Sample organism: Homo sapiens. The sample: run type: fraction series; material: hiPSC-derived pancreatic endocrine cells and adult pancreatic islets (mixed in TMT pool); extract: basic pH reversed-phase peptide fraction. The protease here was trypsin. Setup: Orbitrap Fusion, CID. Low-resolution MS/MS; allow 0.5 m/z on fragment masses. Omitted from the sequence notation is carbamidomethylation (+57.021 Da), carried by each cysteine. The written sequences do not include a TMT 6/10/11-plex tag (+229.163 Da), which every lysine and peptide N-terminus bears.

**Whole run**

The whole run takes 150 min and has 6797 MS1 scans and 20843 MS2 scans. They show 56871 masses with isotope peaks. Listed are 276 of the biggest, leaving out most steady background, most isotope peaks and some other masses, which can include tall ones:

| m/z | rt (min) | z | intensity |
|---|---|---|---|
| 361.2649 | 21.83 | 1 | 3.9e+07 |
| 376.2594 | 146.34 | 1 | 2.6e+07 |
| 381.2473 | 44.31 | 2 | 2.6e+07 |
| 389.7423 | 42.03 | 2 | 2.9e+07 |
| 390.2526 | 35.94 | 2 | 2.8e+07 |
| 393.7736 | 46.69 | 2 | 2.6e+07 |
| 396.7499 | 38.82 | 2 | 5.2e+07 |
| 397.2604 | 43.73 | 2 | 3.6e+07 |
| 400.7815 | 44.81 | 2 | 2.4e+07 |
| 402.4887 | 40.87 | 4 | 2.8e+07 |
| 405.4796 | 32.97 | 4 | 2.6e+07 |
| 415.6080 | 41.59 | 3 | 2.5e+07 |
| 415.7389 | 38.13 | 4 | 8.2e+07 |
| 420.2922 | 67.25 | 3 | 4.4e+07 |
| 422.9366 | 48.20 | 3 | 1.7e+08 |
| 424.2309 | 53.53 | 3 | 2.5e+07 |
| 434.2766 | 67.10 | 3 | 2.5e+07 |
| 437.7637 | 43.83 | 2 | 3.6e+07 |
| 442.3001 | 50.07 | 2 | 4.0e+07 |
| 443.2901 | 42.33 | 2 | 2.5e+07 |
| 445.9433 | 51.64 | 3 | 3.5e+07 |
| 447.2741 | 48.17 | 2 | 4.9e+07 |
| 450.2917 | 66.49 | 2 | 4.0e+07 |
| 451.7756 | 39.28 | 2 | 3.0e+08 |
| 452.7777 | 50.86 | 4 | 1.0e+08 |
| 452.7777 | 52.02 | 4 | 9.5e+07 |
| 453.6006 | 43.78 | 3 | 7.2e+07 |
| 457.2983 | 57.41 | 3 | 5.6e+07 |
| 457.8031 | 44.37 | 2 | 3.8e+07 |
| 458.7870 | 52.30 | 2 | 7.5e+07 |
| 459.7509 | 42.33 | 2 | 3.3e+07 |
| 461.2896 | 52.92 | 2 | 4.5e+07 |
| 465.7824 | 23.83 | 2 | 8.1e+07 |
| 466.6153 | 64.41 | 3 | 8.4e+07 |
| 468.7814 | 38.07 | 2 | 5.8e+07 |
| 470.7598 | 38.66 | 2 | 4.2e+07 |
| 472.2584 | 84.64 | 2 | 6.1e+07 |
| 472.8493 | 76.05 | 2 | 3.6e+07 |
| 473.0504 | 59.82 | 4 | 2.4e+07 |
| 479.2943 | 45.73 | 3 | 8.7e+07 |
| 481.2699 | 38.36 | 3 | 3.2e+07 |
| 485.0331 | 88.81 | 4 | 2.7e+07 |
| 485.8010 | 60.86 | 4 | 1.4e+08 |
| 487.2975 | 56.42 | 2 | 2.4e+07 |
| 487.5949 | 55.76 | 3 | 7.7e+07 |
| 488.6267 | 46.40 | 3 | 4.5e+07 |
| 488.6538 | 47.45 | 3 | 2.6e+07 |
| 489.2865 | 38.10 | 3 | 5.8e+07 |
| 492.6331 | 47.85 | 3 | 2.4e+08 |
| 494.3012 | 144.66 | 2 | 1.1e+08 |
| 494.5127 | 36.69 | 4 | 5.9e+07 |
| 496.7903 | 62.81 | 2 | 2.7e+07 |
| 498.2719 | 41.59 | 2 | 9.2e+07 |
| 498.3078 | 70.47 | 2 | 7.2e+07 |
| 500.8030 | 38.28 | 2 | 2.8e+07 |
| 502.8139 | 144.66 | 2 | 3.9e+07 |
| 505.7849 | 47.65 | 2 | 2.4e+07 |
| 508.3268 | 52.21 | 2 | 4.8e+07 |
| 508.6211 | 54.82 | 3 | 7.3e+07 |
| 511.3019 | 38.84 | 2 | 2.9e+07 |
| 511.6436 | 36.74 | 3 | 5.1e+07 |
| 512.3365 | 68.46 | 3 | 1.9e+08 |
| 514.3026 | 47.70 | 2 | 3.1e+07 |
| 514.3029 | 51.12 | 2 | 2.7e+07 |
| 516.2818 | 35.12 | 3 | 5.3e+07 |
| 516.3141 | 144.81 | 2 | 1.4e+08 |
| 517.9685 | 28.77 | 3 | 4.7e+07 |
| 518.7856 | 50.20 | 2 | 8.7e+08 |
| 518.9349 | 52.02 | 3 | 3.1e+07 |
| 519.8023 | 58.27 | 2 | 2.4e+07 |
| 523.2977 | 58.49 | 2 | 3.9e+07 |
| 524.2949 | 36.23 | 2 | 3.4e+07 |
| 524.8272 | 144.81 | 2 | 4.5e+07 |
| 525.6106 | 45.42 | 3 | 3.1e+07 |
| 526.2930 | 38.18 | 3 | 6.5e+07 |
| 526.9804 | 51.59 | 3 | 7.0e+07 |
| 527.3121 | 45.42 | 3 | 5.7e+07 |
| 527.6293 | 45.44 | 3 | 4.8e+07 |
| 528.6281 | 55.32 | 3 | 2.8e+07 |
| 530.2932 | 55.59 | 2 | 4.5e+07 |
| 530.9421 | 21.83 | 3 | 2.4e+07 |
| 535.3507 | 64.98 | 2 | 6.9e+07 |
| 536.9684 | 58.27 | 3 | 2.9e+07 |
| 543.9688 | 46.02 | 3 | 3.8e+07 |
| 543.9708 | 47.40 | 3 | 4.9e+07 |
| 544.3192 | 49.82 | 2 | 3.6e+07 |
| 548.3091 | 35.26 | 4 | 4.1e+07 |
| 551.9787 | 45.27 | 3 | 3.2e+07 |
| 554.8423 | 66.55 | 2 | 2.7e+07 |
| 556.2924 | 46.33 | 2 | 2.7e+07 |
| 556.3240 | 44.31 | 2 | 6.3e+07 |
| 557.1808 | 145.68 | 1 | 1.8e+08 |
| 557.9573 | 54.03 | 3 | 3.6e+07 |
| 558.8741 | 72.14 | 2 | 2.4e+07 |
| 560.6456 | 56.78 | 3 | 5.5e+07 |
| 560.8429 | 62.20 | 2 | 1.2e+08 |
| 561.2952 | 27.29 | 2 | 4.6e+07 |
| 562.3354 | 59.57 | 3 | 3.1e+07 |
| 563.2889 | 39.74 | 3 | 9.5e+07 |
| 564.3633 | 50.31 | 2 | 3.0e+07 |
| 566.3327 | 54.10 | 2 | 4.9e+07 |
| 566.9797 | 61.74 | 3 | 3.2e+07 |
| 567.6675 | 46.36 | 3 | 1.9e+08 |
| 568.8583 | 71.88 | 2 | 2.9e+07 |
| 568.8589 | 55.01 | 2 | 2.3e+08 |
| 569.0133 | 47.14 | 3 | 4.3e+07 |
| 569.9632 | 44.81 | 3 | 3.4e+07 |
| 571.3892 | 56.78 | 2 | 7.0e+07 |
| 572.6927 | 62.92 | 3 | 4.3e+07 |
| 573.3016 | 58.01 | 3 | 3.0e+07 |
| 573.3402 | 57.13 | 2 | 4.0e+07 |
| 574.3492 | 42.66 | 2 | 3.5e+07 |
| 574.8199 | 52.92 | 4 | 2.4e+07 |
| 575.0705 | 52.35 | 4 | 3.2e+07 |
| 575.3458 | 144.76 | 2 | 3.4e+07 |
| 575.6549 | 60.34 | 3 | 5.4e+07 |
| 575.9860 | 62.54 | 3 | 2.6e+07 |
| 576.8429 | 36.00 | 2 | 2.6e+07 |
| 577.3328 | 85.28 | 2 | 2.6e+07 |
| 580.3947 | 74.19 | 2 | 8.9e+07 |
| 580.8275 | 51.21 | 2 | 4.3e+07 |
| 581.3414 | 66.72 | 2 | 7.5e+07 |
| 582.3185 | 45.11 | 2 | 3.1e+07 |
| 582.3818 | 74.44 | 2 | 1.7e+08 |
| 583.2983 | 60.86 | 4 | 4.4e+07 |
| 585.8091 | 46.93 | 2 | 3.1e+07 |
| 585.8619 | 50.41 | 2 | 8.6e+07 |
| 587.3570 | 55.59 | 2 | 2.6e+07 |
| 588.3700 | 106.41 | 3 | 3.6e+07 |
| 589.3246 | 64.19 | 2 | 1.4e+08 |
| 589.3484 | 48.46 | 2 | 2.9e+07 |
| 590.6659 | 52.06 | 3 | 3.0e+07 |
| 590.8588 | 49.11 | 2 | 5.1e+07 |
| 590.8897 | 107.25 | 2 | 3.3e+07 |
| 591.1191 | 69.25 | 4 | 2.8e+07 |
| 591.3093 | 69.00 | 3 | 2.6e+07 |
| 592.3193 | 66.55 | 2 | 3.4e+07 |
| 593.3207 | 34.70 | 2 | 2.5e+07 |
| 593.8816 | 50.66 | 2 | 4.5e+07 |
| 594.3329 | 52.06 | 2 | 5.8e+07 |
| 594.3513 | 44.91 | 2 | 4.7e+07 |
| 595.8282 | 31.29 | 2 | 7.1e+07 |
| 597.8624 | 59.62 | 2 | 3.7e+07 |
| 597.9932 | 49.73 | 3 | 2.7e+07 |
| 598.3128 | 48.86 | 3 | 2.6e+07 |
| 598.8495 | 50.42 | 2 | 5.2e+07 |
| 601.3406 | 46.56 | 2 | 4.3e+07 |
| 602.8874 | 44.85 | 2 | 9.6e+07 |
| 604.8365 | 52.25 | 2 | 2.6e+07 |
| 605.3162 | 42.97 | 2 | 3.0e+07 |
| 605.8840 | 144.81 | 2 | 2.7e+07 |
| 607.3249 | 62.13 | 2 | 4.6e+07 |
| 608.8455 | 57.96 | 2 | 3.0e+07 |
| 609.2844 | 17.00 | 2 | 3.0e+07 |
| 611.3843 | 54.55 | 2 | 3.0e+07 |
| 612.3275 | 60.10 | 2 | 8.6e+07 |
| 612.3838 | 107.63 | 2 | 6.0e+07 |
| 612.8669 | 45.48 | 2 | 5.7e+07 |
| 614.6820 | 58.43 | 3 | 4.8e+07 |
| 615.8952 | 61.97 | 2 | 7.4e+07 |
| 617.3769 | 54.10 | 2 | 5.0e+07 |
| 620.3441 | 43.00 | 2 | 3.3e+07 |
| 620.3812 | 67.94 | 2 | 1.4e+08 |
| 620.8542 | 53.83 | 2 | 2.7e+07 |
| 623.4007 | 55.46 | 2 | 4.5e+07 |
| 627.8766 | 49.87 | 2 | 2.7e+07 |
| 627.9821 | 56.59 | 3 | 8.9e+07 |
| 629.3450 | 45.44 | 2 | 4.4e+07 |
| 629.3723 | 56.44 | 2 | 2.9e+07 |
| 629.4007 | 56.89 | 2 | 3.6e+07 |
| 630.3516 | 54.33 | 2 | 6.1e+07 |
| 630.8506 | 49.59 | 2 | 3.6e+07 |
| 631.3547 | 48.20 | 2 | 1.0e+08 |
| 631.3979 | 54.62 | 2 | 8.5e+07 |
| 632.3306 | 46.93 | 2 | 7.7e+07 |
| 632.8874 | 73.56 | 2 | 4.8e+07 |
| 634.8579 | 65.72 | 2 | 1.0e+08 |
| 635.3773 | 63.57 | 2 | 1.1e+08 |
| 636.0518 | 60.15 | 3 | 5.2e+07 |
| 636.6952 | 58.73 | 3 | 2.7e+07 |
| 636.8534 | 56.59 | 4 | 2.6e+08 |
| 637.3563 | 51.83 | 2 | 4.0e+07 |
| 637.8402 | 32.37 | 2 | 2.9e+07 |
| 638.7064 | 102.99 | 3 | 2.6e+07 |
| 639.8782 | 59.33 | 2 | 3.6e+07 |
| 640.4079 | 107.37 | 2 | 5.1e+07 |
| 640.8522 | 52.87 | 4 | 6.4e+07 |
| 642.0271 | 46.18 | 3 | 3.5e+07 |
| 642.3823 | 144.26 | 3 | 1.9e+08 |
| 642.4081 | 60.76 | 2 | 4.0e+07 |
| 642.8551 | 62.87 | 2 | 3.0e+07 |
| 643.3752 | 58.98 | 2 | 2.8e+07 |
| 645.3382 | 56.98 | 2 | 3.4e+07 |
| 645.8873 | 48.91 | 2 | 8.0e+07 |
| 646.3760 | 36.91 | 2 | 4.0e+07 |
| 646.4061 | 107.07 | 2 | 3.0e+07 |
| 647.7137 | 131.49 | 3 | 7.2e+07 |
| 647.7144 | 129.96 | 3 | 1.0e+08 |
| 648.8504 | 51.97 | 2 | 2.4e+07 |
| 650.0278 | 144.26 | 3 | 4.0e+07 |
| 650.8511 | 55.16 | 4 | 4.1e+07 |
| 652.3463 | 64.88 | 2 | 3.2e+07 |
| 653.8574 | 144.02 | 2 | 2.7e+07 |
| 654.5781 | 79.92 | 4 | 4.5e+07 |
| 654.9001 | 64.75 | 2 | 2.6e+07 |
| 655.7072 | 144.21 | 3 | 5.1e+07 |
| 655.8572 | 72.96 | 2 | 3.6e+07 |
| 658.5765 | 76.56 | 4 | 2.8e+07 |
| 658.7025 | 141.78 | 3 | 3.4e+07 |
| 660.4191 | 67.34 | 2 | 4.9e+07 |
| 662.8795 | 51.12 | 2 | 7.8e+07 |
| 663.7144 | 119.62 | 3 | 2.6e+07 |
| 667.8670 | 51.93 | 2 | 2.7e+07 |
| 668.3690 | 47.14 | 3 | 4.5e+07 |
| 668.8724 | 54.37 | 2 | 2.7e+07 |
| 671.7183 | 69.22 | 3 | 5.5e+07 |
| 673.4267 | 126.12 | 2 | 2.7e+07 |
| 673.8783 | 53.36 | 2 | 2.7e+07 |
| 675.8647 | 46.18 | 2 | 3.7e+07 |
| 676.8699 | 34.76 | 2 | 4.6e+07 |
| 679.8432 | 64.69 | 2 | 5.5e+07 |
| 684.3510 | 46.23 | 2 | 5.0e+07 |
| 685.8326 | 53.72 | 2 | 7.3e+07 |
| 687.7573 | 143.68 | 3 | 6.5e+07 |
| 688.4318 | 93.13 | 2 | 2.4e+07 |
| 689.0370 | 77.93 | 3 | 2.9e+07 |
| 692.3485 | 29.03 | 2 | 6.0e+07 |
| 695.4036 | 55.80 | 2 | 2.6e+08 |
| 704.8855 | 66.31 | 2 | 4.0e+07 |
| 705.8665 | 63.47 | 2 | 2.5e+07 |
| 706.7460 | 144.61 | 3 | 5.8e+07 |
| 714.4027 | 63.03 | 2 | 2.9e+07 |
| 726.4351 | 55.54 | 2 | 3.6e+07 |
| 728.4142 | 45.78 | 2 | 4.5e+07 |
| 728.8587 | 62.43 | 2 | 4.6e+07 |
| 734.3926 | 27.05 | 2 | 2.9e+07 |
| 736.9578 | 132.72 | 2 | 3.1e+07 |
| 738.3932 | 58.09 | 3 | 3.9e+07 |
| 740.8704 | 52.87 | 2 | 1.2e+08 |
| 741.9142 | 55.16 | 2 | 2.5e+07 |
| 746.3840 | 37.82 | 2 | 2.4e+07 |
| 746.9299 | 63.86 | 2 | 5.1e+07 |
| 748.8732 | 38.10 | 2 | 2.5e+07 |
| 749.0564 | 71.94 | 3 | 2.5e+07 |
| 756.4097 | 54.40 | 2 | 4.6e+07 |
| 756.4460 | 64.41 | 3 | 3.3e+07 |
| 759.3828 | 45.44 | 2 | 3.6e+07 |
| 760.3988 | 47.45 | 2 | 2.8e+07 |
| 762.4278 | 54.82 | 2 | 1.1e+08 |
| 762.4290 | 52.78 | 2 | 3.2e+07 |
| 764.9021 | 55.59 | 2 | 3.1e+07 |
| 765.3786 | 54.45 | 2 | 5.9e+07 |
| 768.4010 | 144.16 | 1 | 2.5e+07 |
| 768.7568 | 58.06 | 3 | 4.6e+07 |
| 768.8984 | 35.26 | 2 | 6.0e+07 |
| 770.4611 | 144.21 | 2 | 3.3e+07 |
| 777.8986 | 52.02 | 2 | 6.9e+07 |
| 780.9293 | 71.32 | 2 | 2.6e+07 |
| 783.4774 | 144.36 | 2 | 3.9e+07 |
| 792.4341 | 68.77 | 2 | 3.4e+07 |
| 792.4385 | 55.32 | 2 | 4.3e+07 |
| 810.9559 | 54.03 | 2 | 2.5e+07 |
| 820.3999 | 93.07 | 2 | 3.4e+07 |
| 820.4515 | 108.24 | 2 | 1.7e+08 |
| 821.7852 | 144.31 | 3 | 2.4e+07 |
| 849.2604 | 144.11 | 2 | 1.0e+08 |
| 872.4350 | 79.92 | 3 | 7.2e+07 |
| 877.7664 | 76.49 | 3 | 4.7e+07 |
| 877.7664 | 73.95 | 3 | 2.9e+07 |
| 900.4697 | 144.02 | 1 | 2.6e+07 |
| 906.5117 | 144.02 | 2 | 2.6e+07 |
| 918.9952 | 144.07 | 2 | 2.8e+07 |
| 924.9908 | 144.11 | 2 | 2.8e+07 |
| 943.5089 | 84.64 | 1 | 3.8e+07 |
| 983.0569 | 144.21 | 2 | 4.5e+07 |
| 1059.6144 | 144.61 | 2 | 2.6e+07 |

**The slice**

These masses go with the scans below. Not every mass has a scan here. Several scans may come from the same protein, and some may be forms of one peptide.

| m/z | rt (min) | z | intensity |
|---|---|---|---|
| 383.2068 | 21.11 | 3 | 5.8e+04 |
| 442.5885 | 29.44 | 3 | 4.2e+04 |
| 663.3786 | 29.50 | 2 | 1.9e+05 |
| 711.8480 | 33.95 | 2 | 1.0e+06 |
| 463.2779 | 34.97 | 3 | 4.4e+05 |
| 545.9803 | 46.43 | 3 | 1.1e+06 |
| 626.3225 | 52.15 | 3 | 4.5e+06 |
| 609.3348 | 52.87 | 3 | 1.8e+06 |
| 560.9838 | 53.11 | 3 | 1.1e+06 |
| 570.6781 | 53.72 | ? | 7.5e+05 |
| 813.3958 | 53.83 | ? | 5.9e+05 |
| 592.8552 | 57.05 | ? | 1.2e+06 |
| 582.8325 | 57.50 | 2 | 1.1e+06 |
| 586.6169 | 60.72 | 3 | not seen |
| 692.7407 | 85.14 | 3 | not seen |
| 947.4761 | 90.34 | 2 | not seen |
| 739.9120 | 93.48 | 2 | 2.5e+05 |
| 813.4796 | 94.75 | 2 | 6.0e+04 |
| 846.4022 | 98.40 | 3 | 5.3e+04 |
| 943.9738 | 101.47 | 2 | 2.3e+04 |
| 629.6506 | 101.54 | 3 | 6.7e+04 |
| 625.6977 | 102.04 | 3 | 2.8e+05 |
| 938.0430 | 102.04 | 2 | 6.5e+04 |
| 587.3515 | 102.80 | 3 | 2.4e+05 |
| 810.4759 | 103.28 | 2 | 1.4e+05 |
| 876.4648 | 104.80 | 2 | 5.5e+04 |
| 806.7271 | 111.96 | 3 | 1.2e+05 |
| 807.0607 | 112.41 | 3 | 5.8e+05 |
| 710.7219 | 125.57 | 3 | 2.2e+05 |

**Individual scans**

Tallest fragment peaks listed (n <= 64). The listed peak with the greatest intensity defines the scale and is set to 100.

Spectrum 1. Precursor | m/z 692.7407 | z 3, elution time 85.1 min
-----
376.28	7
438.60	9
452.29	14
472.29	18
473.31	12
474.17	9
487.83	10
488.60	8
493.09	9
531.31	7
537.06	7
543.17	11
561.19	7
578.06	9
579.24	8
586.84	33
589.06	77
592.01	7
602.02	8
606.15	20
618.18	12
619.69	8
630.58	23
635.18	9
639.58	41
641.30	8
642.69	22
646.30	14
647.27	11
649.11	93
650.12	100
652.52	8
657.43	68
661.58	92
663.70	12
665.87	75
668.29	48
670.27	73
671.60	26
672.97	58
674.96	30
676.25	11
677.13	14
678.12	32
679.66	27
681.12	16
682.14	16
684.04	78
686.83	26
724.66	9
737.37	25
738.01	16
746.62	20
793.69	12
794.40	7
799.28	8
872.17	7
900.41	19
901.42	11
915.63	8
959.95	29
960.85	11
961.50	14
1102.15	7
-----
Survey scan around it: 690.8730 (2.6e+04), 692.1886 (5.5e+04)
First choice: KTSQASDTLTIPLSR
Match probability: 98%
What each peak is: 452.29 b4^2+, 472.29 y4, 487.83 b5^2+, 531.31 b6^2+, 589.06 b7^2+, 630.58 b8-H2O^2+, 639.58 b8^2+, 746.62 b10^2+, 900.41 y8, 901.42 y8 isotope

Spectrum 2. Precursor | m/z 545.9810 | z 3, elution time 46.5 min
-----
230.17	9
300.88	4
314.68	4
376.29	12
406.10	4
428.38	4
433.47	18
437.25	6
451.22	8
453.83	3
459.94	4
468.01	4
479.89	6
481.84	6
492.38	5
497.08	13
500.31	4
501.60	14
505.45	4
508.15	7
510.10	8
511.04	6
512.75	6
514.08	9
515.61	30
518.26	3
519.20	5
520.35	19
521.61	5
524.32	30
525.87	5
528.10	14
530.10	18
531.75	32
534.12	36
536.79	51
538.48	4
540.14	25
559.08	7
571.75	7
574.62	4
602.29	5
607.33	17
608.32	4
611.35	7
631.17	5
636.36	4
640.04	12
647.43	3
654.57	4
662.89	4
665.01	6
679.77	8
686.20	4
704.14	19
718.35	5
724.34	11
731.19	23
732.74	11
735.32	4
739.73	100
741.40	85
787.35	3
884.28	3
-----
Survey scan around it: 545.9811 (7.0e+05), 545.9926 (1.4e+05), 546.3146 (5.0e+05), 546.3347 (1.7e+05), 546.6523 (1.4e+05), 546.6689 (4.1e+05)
First choice: LRELCQSSGK
Match probability: 99%
What each peak is: 376.29 y1, 451.22 b5^2+, 515.61 b6^2+, 520.35 y3, 540.14 parent-H2O^3+, 602.29 b8^2+, 607.33 y4, 608.32 y4 isotope, 611.35 b3-NH3, 647.43 y9^2+, 741.40 b4

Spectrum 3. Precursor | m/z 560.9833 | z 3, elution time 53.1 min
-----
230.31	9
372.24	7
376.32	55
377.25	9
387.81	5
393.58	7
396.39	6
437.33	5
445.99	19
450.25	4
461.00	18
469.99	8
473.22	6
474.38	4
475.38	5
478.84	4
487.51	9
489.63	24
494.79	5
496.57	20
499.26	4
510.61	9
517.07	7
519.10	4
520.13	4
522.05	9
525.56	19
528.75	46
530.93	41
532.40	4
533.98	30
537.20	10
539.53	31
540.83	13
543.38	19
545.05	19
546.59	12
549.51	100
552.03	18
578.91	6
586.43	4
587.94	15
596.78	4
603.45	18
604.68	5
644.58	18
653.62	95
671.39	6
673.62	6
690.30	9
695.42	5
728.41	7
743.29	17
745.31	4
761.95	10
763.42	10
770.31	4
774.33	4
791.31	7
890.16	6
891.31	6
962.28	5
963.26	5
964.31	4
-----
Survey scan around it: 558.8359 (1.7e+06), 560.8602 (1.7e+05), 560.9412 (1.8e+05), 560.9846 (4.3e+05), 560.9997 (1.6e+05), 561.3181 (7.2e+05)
First choice: VNSNVM[Oxidation]TSNLK
Match probability: 99%
What each peak is: 372.24 b5^2+, 376.32 y1, 377.25 y1 isotope, 396.39 y5^2+, 445.99 b6^2+, 461.00 y6-H2O^2+, 469.99 y6^2+, 487.51 b7-H2O^2+, 489.63 y2, 496.57 b7^2+, 530.93 b8-H2O^2+, 539.53 b8^2+, 586.43 y3-NH3, 587.94 b9-H2O^2+, 603.45 y3, 644.58 b4 or b10-H2O^2+, 653.62 b10^2+, 690.30 y4, 743.29 b5

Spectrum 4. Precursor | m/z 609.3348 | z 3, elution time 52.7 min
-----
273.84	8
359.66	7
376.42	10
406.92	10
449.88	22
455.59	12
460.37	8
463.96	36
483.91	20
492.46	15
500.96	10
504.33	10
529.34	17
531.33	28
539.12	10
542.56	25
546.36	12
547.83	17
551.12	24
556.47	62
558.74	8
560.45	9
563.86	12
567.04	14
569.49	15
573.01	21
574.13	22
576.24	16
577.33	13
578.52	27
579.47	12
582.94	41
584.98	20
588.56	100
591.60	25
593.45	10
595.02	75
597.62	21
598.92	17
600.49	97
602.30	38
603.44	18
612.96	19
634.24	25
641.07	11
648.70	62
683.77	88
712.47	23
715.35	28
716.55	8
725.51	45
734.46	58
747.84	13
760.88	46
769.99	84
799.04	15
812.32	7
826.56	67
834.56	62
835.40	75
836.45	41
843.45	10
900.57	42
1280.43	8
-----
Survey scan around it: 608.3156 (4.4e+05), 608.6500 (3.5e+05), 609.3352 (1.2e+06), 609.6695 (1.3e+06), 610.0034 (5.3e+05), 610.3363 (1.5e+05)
First choice: CRPGPEGQLAATALR
Match probability: 99%
What each peak is: 273.84 b2^2+, 460.37 y4, 463.96 b6^2+, 492.46 b7^2+, 529.34 b2-NH3, 531.33 y5, 546.36 b2, 556.47 b8^2+, 563.86 y11^2+, 602.30 y6, 603.44 y6 isotope, 612.96 b9^2+, 641.07 y13^2+, 648.70 b10^2+, 683.77 b11^2+, 715.35 y7, 716.55 y7 isotope, 725.51 b12-H2O^2+, 734.46 b12^2+, 760.88 b13-H2O^2+, 769.99 b13^2+, 826.56 b14^2+, 843.45 y8, 900.57 y9

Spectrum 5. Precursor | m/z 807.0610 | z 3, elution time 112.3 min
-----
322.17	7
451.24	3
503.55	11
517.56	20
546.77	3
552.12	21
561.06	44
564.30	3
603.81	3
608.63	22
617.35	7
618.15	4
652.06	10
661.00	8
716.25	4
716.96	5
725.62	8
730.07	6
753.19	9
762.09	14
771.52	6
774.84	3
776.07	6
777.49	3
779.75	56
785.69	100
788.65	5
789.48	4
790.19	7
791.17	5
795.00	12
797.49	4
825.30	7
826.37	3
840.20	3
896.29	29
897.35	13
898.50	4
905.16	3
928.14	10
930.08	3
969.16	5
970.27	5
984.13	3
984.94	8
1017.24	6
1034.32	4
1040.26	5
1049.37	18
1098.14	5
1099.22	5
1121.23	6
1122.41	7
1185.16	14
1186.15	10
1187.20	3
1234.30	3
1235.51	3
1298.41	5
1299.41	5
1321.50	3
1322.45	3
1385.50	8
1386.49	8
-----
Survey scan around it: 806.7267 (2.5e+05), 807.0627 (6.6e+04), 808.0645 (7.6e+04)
First choice: CLGPPAAHSLSEEM[Oxidation]ELEFR isolated at M+1
Match probability: 99%
What each peak is: 322.17 y2, 451.24 y3, 517.56 b8^2+, 552.12 b9-H2O^2+ or b9-NH3^2+, 561.06 b9^2+, 564.30 y4, 608.63 b10-H2O^2+ or b10-NH3^2+, 617.35 b10^2+, 652.06 b11-H2O^2+, 661.00 b11^2+, 753.19 y12-NH3^2+ or y12-H2O^2+, 762.09 y12^2+, 825.30 b6, 826.37 b6 isotope, 840.20 y6, 896.29 b7, 897.35 b7 isotope, 928.14 b15^2+, 930.08 y16^2+, 1049.37 b17^2+, 1122.41 b18^2+, 1185.16 y9, 1186.15 y9 isotope, 1298.41 y10, 1299.41 y10 isotope, 1385.50 y11, 1386.49 y11 isotope

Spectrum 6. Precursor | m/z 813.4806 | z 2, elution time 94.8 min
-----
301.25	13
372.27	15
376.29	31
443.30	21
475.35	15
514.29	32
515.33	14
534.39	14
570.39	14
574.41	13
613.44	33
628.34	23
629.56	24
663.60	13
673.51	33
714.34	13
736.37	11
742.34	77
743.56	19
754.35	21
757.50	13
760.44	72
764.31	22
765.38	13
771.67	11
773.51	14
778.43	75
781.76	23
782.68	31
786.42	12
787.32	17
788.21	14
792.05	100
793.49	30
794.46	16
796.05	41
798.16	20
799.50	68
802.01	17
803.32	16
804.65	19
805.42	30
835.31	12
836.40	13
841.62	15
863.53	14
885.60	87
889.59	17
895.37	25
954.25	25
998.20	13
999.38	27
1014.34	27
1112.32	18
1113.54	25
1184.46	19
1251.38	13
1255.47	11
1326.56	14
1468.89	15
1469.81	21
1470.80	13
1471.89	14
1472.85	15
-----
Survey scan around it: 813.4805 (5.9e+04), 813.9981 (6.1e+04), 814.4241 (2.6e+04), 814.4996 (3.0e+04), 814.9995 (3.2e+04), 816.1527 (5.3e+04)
First choice: ATILYATETGK
Match probability: 90%
What each peak is: 301.25 b1, 376.29 y1, 534.39 y3, 628.34 b4, 663.60 y10^2+ or y4, 764.31 y5, 765.38 y5 isotope, 773.51 b5-H2O, 804.65 parent-H2O^2+, 805.42 parent-NH3^2+, 835.31 y6

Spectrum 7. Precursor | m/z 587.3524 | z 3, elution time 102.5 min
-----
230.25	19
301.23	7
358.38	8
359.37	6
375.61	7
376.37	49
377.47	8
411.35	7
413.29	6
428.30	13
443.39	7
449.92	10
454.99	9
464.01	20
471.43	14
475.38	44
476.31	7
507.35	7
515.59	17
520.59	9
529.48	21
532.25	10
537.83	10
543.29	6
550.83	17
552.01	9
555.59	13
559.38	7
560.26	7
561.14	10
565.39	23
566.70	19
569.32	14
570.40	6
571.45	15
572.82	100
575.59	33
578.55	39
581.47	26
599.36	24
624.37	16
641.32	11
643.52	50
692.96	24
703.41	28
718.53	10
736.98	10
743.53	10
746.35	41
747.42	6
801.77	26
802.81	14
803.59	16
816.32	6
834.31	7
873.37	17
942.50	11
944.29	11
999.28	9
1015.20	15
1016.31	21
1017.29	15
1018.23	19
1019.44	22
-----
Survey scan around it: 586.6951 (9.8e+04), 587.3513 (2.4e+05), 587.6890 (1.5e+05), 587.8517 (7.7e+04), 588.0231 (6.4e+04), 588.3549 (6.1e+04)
First choice: RVGVPSTMDLVK
Match probability: 90%
What each peak is: 358.38 a1 or y1-H2O, 376.37 y1, 377.47 y1 isotope, 413.29 b6^2+, 454.99 b7-H2O^2+, 464.01 b7^2+, 475.38 y2, 476.31 y2 isotope, 529.48 b8^2+, 571.45 y3-NH3, 581.47 parent-H2O^3+, 624.37 b4-NH3, 641.32 b4, 643.52 b10^2+, 692.96 b11^2+, 703.41 y4

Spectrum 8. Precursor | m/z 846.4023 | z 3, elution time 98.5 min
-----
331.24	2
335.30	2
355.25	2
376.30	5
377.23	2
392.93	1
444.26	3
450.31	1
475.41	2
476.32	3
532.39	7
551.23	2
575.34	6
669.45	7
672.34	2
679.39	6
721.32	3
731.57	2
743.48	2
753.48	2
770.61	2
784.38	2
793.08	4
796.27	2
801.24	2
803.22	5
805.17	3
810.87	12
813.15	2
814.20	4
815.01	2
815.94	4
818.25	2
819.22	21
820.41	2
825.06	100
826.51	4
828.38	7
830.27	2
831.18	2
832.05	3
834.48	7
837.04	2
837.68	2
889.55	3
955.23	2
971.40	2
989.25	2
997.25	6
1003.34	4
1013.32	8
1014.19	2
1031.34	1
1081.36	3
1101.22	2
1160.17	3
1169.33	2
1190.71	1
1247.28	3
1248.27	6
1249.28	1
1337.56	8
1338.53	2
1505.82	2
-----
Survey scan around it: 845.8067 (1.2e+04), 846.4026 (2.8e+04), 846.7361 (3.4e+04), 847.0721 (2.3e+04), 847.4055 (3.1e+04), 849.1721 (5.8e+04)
First choice: ETFNLYYM[Oxidation]ESDDDHGVK
Match probability: 99%
What each peak is: 335.30 y4^2+, 376.30 y1, 377.23 y1 isotope, 532.39 y3, 551.23 y8^2+, 669.45 y4, 721.32 b4, 753.48 b10-H2O^2+, 784.38 y5, 810.87 b11-H2O^2+, 834.48 b5, 1003.34 b14^2+

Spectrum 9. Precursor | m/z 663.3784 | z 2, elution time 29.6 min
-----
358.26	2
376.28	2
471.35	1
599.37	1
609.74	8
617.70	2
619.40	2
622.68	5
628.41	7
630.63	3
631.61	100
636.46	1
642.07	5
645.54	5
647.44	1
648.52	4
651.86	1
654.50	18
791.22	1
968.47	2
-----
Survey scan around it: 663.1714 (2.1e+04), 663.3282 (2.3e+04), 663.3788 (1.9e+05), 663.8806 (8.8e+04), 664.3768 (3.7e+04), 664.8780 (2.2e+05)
First choice: QLSSM[Oxidation]ASK
Match probability: 99%
What each peak is: 376.28 y1, 471.35 b2, 628.41 b4-NH3, 645.54 b4, 654.50 parent-H2O^2+

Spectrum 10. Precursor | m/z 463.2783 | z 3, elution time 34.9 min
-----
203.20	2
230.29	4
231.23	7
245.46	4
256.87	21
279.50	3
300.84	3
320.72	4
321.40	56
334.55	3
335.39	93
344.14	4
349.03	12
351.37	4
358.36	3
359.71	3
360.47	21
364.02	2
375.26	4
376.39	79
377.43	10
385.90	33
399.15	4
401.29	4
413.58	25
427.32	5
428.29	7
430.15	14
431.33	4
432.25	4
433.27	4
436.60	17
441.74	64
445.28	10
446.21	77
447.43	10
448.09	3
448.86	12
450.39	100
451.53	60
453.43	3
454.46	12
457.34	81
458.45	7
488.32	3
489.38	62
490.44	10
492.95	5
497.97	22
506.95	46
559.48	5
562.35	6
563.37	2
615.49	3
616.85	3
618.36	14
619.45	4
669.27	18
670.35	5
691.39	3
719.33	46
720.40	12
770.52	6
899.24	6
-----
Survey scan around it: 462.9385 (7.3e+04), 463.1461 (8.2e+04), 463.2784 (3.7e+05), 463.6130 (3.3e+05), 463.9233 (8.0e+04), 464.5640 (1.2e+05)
First choice: YLYTELK
Match probability: 40%
Alternative assignments: YLYTLEK [25%]; none of these [35%]
What each peak is (best match): 335.39 b3^2+, 360.47 y4^2+, 376.39 y1, 377.43 y1 isotope, 385.90 b4^2+, 441.74 y5^2+, 450.39 b5^2+, 457.34 parent-H2O^3+, 488.32 b2-H2O, 489.38 y2, 490.44 y2 isotope, 497.97 b6-H2O^2+ or y6^2+, 506.95 b6^2+, 618.36 y3, 619.45 y3 isotope, 669.27 b3, 670.35 b3 isotope, 719.33 y4, 720.40 y4 isotope, 770.52 b4

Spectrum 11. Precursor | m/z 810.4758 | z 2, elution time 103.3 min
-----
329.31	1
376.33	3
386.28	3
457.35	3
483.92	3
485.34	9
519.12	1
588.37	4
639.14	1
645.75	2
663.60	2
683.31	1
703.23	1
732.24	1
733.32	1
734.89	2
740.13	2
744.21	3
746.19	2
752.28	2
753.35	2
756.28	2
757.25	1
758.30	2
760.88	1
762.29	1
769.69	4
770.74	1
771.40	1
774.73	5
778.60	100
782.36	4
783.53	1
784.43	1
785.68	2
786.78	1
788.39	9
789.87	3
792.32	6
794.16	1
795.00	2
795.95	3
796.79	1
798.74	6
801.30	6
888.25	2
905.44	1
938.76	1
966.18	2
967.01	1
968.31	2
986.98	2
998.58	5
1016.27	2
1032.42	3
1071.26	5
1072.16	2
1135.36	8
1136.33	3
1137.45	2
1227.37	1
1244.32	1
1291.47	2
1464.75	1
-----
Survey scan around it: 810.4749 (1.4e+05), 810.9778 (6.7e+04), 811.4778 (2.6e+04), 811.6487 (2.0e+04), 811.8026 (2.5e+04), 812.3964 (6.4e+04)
First choice: VGVPSTM[Oxidation]DLVK
Match probability: 90%
What each peak is: 376.33 y1, 386.28 b2, 485.34 b3, 588.37 y3, 752.28 b6-H2O, 1032.42 b8

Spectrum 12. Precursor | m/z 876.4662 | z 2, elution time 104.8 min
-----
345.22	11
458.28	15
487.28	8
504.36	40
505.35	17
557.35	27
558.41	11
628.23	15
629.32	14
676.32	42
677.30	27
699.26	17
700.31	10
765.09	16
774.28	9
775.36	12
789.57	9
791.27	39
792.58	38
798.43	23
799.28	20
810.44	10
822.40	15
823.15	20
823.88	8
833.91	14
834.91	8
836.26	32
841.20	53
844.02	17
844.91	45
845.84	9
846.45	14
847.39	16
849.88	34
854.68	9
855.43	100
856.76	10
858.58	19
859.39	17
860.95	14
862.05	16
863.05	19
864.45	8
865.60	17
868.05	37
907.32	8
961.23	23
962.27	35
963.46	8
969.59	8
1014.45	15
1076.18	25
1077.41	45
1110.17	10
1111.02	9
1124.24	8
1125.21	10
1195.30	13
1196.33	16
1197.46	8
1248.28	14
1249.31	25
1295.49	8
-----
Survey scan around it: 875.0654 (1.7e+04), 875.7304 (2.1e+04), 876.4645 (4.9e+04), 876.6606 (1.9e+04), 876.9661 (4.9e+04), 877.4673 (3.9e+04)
First choice: DLVAAFDN[Deamidated]GDQK
Match probability: 98%
What each peak is: 345.22 b1, 458.28 b2, 487.28 y2-NH3, 504.36 y2, 505.35 y2 isotope, 557.35 b3, 558.41 b3 isotope, 628.23 b4, 676.32 y4, 699.26 b5, 774.28 y5-NH3, 791.27 y5, 846.45 b6, 961.23 b7, 1124.24 y8, 1195.30 y9, 1248.28 b10

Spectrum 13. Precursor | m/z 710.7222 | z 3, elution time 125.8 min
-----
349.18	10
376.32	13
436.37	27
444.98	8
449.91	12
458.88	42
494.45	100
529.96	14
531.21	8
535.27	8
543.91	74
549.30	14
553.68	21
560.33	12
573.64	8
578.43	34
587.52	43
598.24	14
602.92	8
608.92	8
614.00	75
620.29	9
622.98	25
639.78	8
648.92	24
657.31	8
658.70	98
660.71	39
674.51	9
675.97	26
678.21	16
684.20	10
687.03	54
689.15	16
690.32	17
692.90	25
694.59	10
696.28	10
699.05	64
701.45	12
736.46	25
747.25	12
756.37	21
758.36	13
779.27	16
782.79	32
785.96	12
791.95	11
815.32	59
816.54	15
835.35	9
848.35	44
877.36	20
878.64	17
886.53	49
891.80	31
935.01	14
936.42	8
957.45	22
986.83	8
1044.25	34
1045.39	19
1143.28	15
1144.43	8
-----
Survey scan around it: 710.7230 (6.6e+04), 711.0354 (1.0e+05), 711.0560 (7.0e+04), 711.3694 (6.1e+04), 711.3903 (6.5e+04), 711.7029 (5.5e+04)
First choice: ETAFTHAVSAAGVVNAISR
Match probability: 99%
What each peak is: 458.88 b6^2+, 494.45 b7^2+, 543.91 b8^2+, 560.33 y5, 578.43 b9-H2O^2+, 587.52 b9^2+, 622.98 b10^2+, 658.70 b11^2+, 678.21 b4, 687.03 b12^2+, 736.46 b13^2+, 758.36 y7, 779.27 b5, 785.96 b14^2+, 815.32 y8, 878.64 b16^2+, 886.53 y18^2+ or y9, 935.01 b17^2+, 957.45 y10, 1044.25 y11, 1045.39 y11 isotope

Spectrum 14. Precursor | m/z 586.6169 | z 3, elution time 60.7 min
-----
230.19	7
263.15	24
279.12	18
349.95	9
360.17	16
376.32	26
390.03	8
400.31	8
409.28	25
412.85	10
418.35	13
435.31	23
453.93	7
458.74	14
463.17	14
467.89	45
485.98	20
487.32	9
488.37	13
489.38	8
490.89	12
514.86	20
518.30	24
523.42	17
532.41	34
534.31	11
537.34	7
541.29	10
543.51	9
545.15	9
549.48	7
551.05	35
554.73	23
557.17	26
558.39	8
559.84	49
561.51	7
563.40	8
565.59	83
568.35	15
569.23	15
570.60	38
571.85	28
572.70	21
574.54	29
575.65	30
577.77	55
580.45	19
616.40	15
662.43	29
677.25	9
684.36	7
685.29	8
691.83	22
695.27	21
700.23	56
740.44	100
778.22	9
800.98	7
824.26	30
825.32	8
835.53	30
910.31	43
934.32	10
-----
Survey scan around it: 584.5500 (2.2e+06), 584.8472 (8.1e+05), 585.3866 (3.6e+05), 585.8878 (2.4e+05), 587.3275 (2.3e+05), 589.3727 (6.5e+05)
First choice: none found

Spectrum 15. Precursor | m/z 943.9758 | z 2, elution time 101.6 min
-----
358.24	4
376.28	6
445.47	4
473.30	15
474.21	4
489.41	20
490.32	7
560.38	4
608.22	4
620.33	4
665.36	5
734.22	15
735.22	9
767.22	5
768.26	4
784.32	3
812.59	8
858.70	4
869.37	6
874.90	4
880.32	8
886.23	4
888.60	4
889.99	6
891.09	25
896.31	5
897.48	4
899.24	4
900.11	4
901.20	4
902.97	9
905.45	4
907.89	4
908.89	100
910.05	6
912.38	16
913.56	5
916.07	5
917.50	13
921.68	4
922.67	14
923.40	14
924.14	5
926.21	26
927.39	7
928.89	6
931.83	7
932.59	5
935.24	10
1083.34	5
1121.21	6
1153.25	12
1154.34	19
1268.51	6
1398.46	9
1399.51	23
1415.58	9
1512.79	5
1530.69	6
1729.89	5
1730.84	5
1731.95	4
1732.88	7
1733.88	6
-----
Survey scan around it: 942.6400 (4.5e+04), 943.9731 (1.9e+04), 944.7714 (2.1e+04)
First choice: QDFNPCEYDLK
Match probability: 90%
What each peak is: 376.28 y1, 473.30 b2, 474.21 b2 isotope, 489.41 y2, 490.32 y2 isotope, 620.33 b3, 734.22 b4, 735.22 b4 isotope, 767.22 y4, 896.31 y5, 1153.25 y7, 1398.46 b9

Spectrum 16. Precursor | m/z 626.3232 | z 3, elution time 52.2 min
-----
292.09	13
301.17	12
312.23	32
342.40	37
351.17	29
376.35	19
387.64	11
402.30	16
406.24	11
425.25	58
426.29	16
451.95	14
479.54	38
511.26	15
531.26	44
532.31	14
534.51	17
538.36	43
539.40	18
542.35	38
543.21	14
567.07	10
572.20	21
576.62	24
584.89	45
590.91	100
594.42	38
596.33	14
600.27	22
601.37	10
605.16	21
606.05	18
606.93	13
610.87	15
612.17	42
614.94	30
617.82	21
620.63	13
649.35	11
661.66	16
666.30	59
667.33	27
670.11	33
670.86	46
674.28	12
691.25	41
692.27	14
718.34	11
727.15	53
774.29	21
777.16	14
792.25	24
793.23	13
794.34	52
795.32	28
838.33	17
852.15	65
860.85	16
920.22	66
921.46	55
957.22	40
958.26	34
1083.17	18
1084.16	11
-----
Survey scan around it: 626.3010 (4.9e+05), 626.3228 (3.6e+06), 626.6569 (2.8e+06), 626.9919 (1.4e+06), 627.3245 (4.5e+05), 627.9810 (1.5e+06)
First choice: TAECTQYQQILHR
Match probability: 99%
What each peak is: 312.23 y2, 402.30 b2, 425.25 y3, 426.29 y3 isotope, 479.54 y7^2+, 531.26 b3, 532.31 b3 isotope, 538.36 y4, 539.40 y4 isotope, 542.35 b7^2+, 620.63 parent-H2O^3+, 649.35 y5-NH3, 666.30 y5, 667.33 y5 isotope, 670.11 b9^2+, 674.28 y10^2+ or b4-NH3, 691.25 b4, 692.27 b4 isotope, 727.15 b10^2+, 792.25 b5, 793.23 b5 isotope, 794.34 y6, 795.32 y6 isotope, 852.15 b12^2+, 920.22 b6, 957.22 y7

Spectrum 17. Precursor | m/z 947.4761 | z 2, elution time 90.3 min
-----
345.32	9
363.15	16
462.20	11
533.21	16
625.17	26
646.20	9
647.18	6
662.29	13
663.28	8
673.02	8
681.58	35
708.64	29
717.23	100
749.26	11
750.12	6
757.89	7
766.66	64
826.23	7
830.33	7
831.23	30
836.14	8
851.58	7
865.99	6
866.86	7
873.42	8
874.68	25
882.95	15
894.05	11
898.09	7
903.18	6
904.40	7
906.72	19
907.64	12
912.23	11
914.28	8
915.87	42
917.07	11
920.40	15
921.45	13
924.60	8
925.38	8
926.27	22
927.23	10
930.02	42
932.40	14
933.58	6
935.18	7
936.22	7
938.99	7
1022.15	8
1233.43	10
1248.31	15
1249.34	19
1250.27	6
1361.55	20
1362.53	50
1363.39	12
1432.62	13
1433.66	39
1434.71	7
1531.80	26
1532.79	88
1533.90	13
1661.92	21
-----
First choice: EGM[Oxidation]VSSGQNLLAVESQ
Match probability: 90%
What each peak is: 363.15 y3, 462.20 y4, 533.21 y5, 646.20 y6, 662.29 b4, 749.26 b5, 750.12 b5 isotope, 873.42 y8, 1361.55 b11, 1432.62 b12, 1531.80 b13

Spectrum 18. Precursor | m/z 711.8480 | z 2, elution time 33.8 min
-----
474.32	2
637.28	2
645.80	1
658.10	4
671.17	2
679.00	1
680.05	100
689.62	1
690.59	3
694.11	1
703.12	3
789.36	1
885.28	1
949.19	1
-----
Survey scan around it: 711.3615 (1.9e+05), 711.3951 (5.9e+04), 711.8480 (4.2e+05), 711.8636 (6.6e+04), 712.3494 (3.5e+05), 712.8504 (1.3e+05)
First choice: M[Oxidation]QEWETTPR
Match probability: 90%
What each peak is: no ion series assigned

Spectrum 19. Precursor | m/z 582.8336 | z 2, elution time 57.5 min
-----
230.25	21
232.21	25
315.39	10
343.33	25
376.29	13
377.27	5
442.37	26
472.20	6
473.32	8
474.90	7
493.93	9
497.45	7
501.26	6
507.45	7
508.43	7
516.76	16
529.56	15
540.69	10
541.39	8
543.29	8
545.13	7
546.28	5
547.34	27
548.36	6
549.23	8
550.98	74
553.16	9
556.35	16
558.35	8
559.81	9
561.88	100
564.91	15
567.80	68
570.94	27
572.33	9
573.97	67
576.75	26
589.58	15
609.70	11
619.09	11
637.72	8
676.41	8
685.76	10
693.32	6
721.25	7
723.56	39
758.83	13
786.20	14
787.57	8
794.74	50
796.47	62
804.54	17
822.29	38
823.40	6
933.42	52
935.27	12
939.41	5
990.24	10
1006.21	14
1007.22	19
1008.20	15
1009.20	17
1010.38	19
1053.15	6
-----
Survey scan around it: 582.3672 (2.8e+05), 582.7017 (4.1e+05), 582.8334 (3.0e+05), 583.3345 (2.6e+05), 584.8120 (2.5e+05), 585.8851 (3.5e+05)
First choice: LVFSQEGR
Match probability: 99%
What each peak is: 232.21 y2, 315.39 a1, 343.33 b1, 442.37 b2, 472.20 y4-NH3, 558.35 y5-H2O, 573.97 parent-H2O^2+, 589.58 b3, 676.41 b4, 723.56 y6, 787.57 b5-NH3, 804.54 b5, 822.29 y7, 823.40 y7 isotope, 933.42 b6

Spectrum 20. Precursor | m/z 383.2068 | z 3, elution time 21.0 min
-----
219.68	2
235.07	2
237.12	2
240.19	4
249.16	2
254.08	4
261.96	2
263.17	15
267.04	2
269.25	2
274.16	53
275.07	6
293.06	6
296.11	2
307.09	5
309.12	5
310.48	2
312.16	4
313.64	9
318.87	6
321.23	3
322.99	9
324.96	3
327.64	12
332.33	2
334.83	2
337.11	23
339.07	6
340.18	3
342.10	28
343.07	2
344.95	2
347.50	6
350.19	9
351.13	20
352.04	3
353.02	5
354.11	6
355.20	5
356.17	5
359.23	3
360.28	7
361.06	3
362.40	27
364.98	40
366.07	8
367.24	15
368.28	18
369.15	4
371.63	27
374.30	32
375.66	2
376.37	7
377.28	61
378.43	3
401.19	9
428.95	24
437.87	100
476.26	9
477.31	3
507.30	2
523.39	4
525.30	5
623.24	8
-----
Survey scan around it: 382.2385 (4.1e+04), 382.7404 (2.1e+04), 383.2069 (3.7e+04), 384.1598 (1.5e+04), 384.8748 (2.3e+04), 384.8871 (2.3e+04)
First choice: HASFSDVR
Match probability: 90%
What each peak is: 263.17 b3^2+, 274.16 y2, 327.64 b4-H2O^2+, 367.24 b1, 377.28 parent-H2O^3+, 437.87 b6^2+, 476.26 y4, 477.31 y4 isotope, 507.30 b3-H2O, 525.30 b3, 623.24 y5

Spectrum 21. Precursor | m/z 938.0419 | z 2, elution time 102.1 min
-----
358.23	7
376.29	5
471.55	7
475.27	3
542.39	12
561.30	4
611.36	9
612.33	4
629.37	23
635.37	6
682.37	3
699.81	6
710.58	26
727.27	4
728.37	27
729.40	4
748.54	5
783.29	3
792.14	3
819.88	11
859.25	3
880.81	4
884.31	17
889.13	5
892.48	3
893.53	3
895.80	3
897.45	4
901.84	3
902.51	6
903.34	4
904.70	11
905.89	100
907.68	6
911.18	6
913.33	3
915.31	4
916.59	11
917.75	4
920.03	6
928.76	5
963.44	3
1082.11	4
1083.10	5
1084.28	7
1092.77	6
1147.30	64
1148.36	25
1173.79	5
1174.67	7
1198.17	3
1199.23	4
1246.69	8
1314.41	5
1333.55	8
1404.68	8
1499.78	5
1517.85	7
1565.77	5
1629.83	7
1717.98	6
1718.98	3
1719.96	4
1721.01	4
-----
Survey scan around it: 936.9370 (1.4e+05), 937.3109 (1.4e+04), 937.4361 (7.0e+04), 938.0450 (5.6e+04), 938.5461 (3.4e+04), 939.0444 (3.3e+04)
First choice: QLASVPSSQLCVK
Match probability: 99%
What each peak is: 376.29 y1, 475.27 y2, 542.39 b3, 611.36 b4-H2O, 629.37 b4, 635.37 y3, 710.58 b5-H2O, 728.37 b5, 729.40 b5 isotope, 748.54 y4, 963.44 y6, 1147.30 y8, 1148.36 y8 isotope, 1246.69 y9, 1333.55 y10, 1404.68 y11, 1517.85 y12

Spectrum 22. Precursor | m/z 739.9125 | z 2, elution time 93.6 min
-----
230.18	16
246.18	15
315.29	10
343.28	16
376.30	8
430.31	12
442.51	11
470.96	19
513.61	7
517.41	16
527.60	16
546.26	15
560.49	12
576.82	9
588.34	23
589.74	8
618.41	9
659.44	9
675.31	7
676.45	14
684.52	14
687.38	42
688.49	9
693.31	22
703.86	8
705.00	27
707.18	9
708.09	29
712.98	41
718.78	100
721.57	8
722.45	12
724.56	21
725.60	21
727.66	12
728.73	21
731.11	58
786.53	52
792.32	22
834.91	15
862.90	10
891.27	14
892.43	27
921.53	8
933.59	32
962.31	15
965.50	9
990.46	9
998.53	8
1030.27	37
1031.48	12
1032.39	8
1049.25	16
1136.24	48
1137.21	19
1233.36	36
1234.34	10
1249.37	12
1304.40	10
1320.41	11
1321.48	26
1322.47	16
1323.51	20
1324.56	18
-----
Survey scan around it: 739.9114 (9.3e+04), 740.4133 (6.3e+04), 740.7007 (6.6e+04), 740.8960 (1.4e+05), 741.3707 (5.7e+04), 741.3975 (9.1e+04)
First choice: LSSAVVFGGGEAR
Match probability: 99%
What each peak is: 246.18 y2, 315.29 a1, 343.28 b1, 430.31 b2, 517.41 b3, 546.26 y6, 588.34 b4, 659.44 a5, 675.31 y7-H2O, 687.38 b5, 688.49 b5 isotope, 693.31 y7, 731.11 parent-H2O^2+, 786.53 b6, 792.32 y8, 891.27 y9, 933.59 b7, 962.31 y10, 990.46 b8, 1136.24 y12, 1137.21 y12 isotope, 1233.36 b11, 1234.34 b11 isotope

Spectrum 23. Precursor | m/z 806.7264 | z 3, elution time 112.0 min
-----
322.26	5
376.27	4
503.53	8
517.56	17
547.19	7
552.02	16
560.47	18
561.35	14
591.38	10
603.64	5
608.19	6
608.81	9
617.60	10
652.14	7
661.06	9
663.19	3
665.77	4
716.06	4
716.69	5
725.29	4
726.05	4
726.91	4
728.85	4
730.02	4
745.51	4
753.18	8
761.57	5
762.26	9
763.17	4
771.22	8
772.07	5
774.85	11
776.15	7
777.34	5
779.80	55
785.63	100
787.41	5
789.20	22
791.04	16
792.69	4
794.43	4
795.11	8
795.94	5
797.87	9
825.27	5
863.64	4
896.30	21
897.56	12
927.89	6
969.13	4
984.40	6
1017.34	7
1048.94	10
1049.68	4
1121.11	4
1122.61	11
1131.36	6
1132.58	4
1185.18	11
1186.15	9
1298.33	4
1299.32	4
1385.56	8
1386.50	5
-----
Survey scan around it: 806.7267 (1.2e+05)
First choice: CLGPPAAHSLSEEM[Oxidation]ELEFR
Match probability: 99%
What each peak is: 322.26 y2, 517.56 b8^2+, 547.19 y4-NH3, 552.02 b9-H2O^2+, 560.47 b3 or b9^2+, 608.81 b10-H2O^2+ or b10-NH3^2+, 617.60 b10^2+, 661.06 b11^2+, 725.29 b12^2+, 762.26 y12^2+, 825.27 b6, 863.64 b14^2+, 896.30 b7, 927.89 b15^2+, 984.40 b16^2+, 1048.94 b17^2+, 1122.61 b18^2+, 1385.56 y11, 1386.50 y11 isotope

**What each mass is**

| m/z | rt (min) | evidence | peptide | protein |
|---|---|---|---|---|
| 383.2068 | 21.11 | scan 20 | HASFSDVR | TRMT2A |
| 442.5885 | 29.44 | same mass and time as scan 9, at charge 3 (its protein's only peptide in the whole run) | QLSSM[Oxidation]ASK | ABCD4 (rests on one peptide) |
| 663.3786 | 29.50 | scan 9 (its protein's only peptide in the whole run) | QLSSM[Oxidation]ASK | ABCD4 (rests on one peptide) |
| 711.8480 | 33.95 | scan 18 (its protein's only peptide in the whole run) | M[Oxidation]QEWETTPR | FGD4 (rests on one peptide) |
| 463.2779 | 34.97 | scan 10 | YLYTELK (only a guess) | - |
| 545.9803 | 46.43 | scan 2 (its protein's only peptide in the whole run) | LRELCQSSGK | FBXO21 (rests on one peptide) |
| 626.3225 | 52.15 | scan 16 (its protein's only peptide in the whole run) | TAECTQYQQILHR | SS18L1 (rests on one peptide) |
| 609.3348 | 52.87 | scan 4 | CRPGPEGQLAATALR | ARHGEF1 |
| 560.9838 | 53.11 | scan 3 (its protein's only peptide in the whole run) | VNSNVM[Oxidation]TSNLK | LRRN1 (rests on one peptide) |
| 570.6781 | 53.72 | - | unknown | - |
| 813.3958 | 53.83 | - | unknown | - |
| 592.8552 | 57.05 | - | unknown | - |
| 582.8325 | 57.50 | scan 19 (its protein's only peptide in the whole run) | LVFSQEGR | TRIM4 (rests on one peptide) |
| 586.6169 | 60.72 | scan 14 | unknown | - |
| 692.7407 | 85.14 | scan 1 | KTSQASDTLTIPLSR | HECTD4 |
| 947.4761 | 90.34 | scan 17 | EGM[Oxidation]VSSGQNLLAVESQ | PTPN9 |
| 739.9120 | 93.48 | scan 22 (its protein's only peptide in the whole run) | LSSAVVFGGGEAR | NBN (rests on one peptide) |
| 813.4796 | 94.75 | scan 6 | ATILYATETGK | NOS1 |
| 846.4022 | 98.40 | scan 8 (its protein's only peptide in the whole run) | ETFNLYYM[Oxidation]ESDDDHGVK | EPHA3 (rests on one peptide) |
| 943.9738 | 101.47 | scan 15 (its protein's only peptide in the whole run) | QDFNPCEYDLK | ASPSCR1 (rests on one peptide) |
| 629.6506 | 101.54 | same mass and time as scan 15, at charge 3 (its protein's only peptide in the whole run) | QDFNPCEYDLK | ASPSCR1 (rests on one peptide) |
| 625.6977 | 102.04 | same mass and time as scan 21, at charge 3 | QLASVPSSQLCVK | HECTD4 |
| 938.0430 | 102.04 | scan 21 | QLASVPSSQLCVK | HECTD4 |
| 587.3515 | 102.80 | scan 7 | RVGVPSTMDLVK | DDX50 |
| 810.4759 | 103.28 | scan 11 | VGVPSTM[Oxidation]DLVK | DDX50 |
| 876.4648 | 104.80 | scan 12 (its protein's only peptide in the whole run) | DLVAAFDN[Deamidated]GDQK | ARMC9 (rests on one peptide) |
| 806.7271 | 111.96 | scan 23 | CLGPPAAHSLSEEM[Oxidation]ELEFR | P3H1 |
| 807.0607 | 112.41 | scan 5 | CLGPPAAHSLSEEM[Oxidation]ELEFR isolated at M+1 | P3H1 |
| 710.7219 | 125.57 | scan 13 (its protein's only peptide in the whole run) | ETAFTHAVSAAGVVNAISR | WNT5B (rests on one peptide) |

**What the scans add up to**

- Scans 1 and 21: 2 peptides of Probable E3 ubiquitin-protein ligase HECTD4 (HECTD4, Q9Y4D8). These scans cover residues 1785-1799 and 3612-3624 of its 3996 residues.
- Scans 7 and 11: 2 peptides of ATP-dependent RNA helicase DDX50 (DDX50, Q9BQ39). These scans cover residues 513-524 of its 737 residues.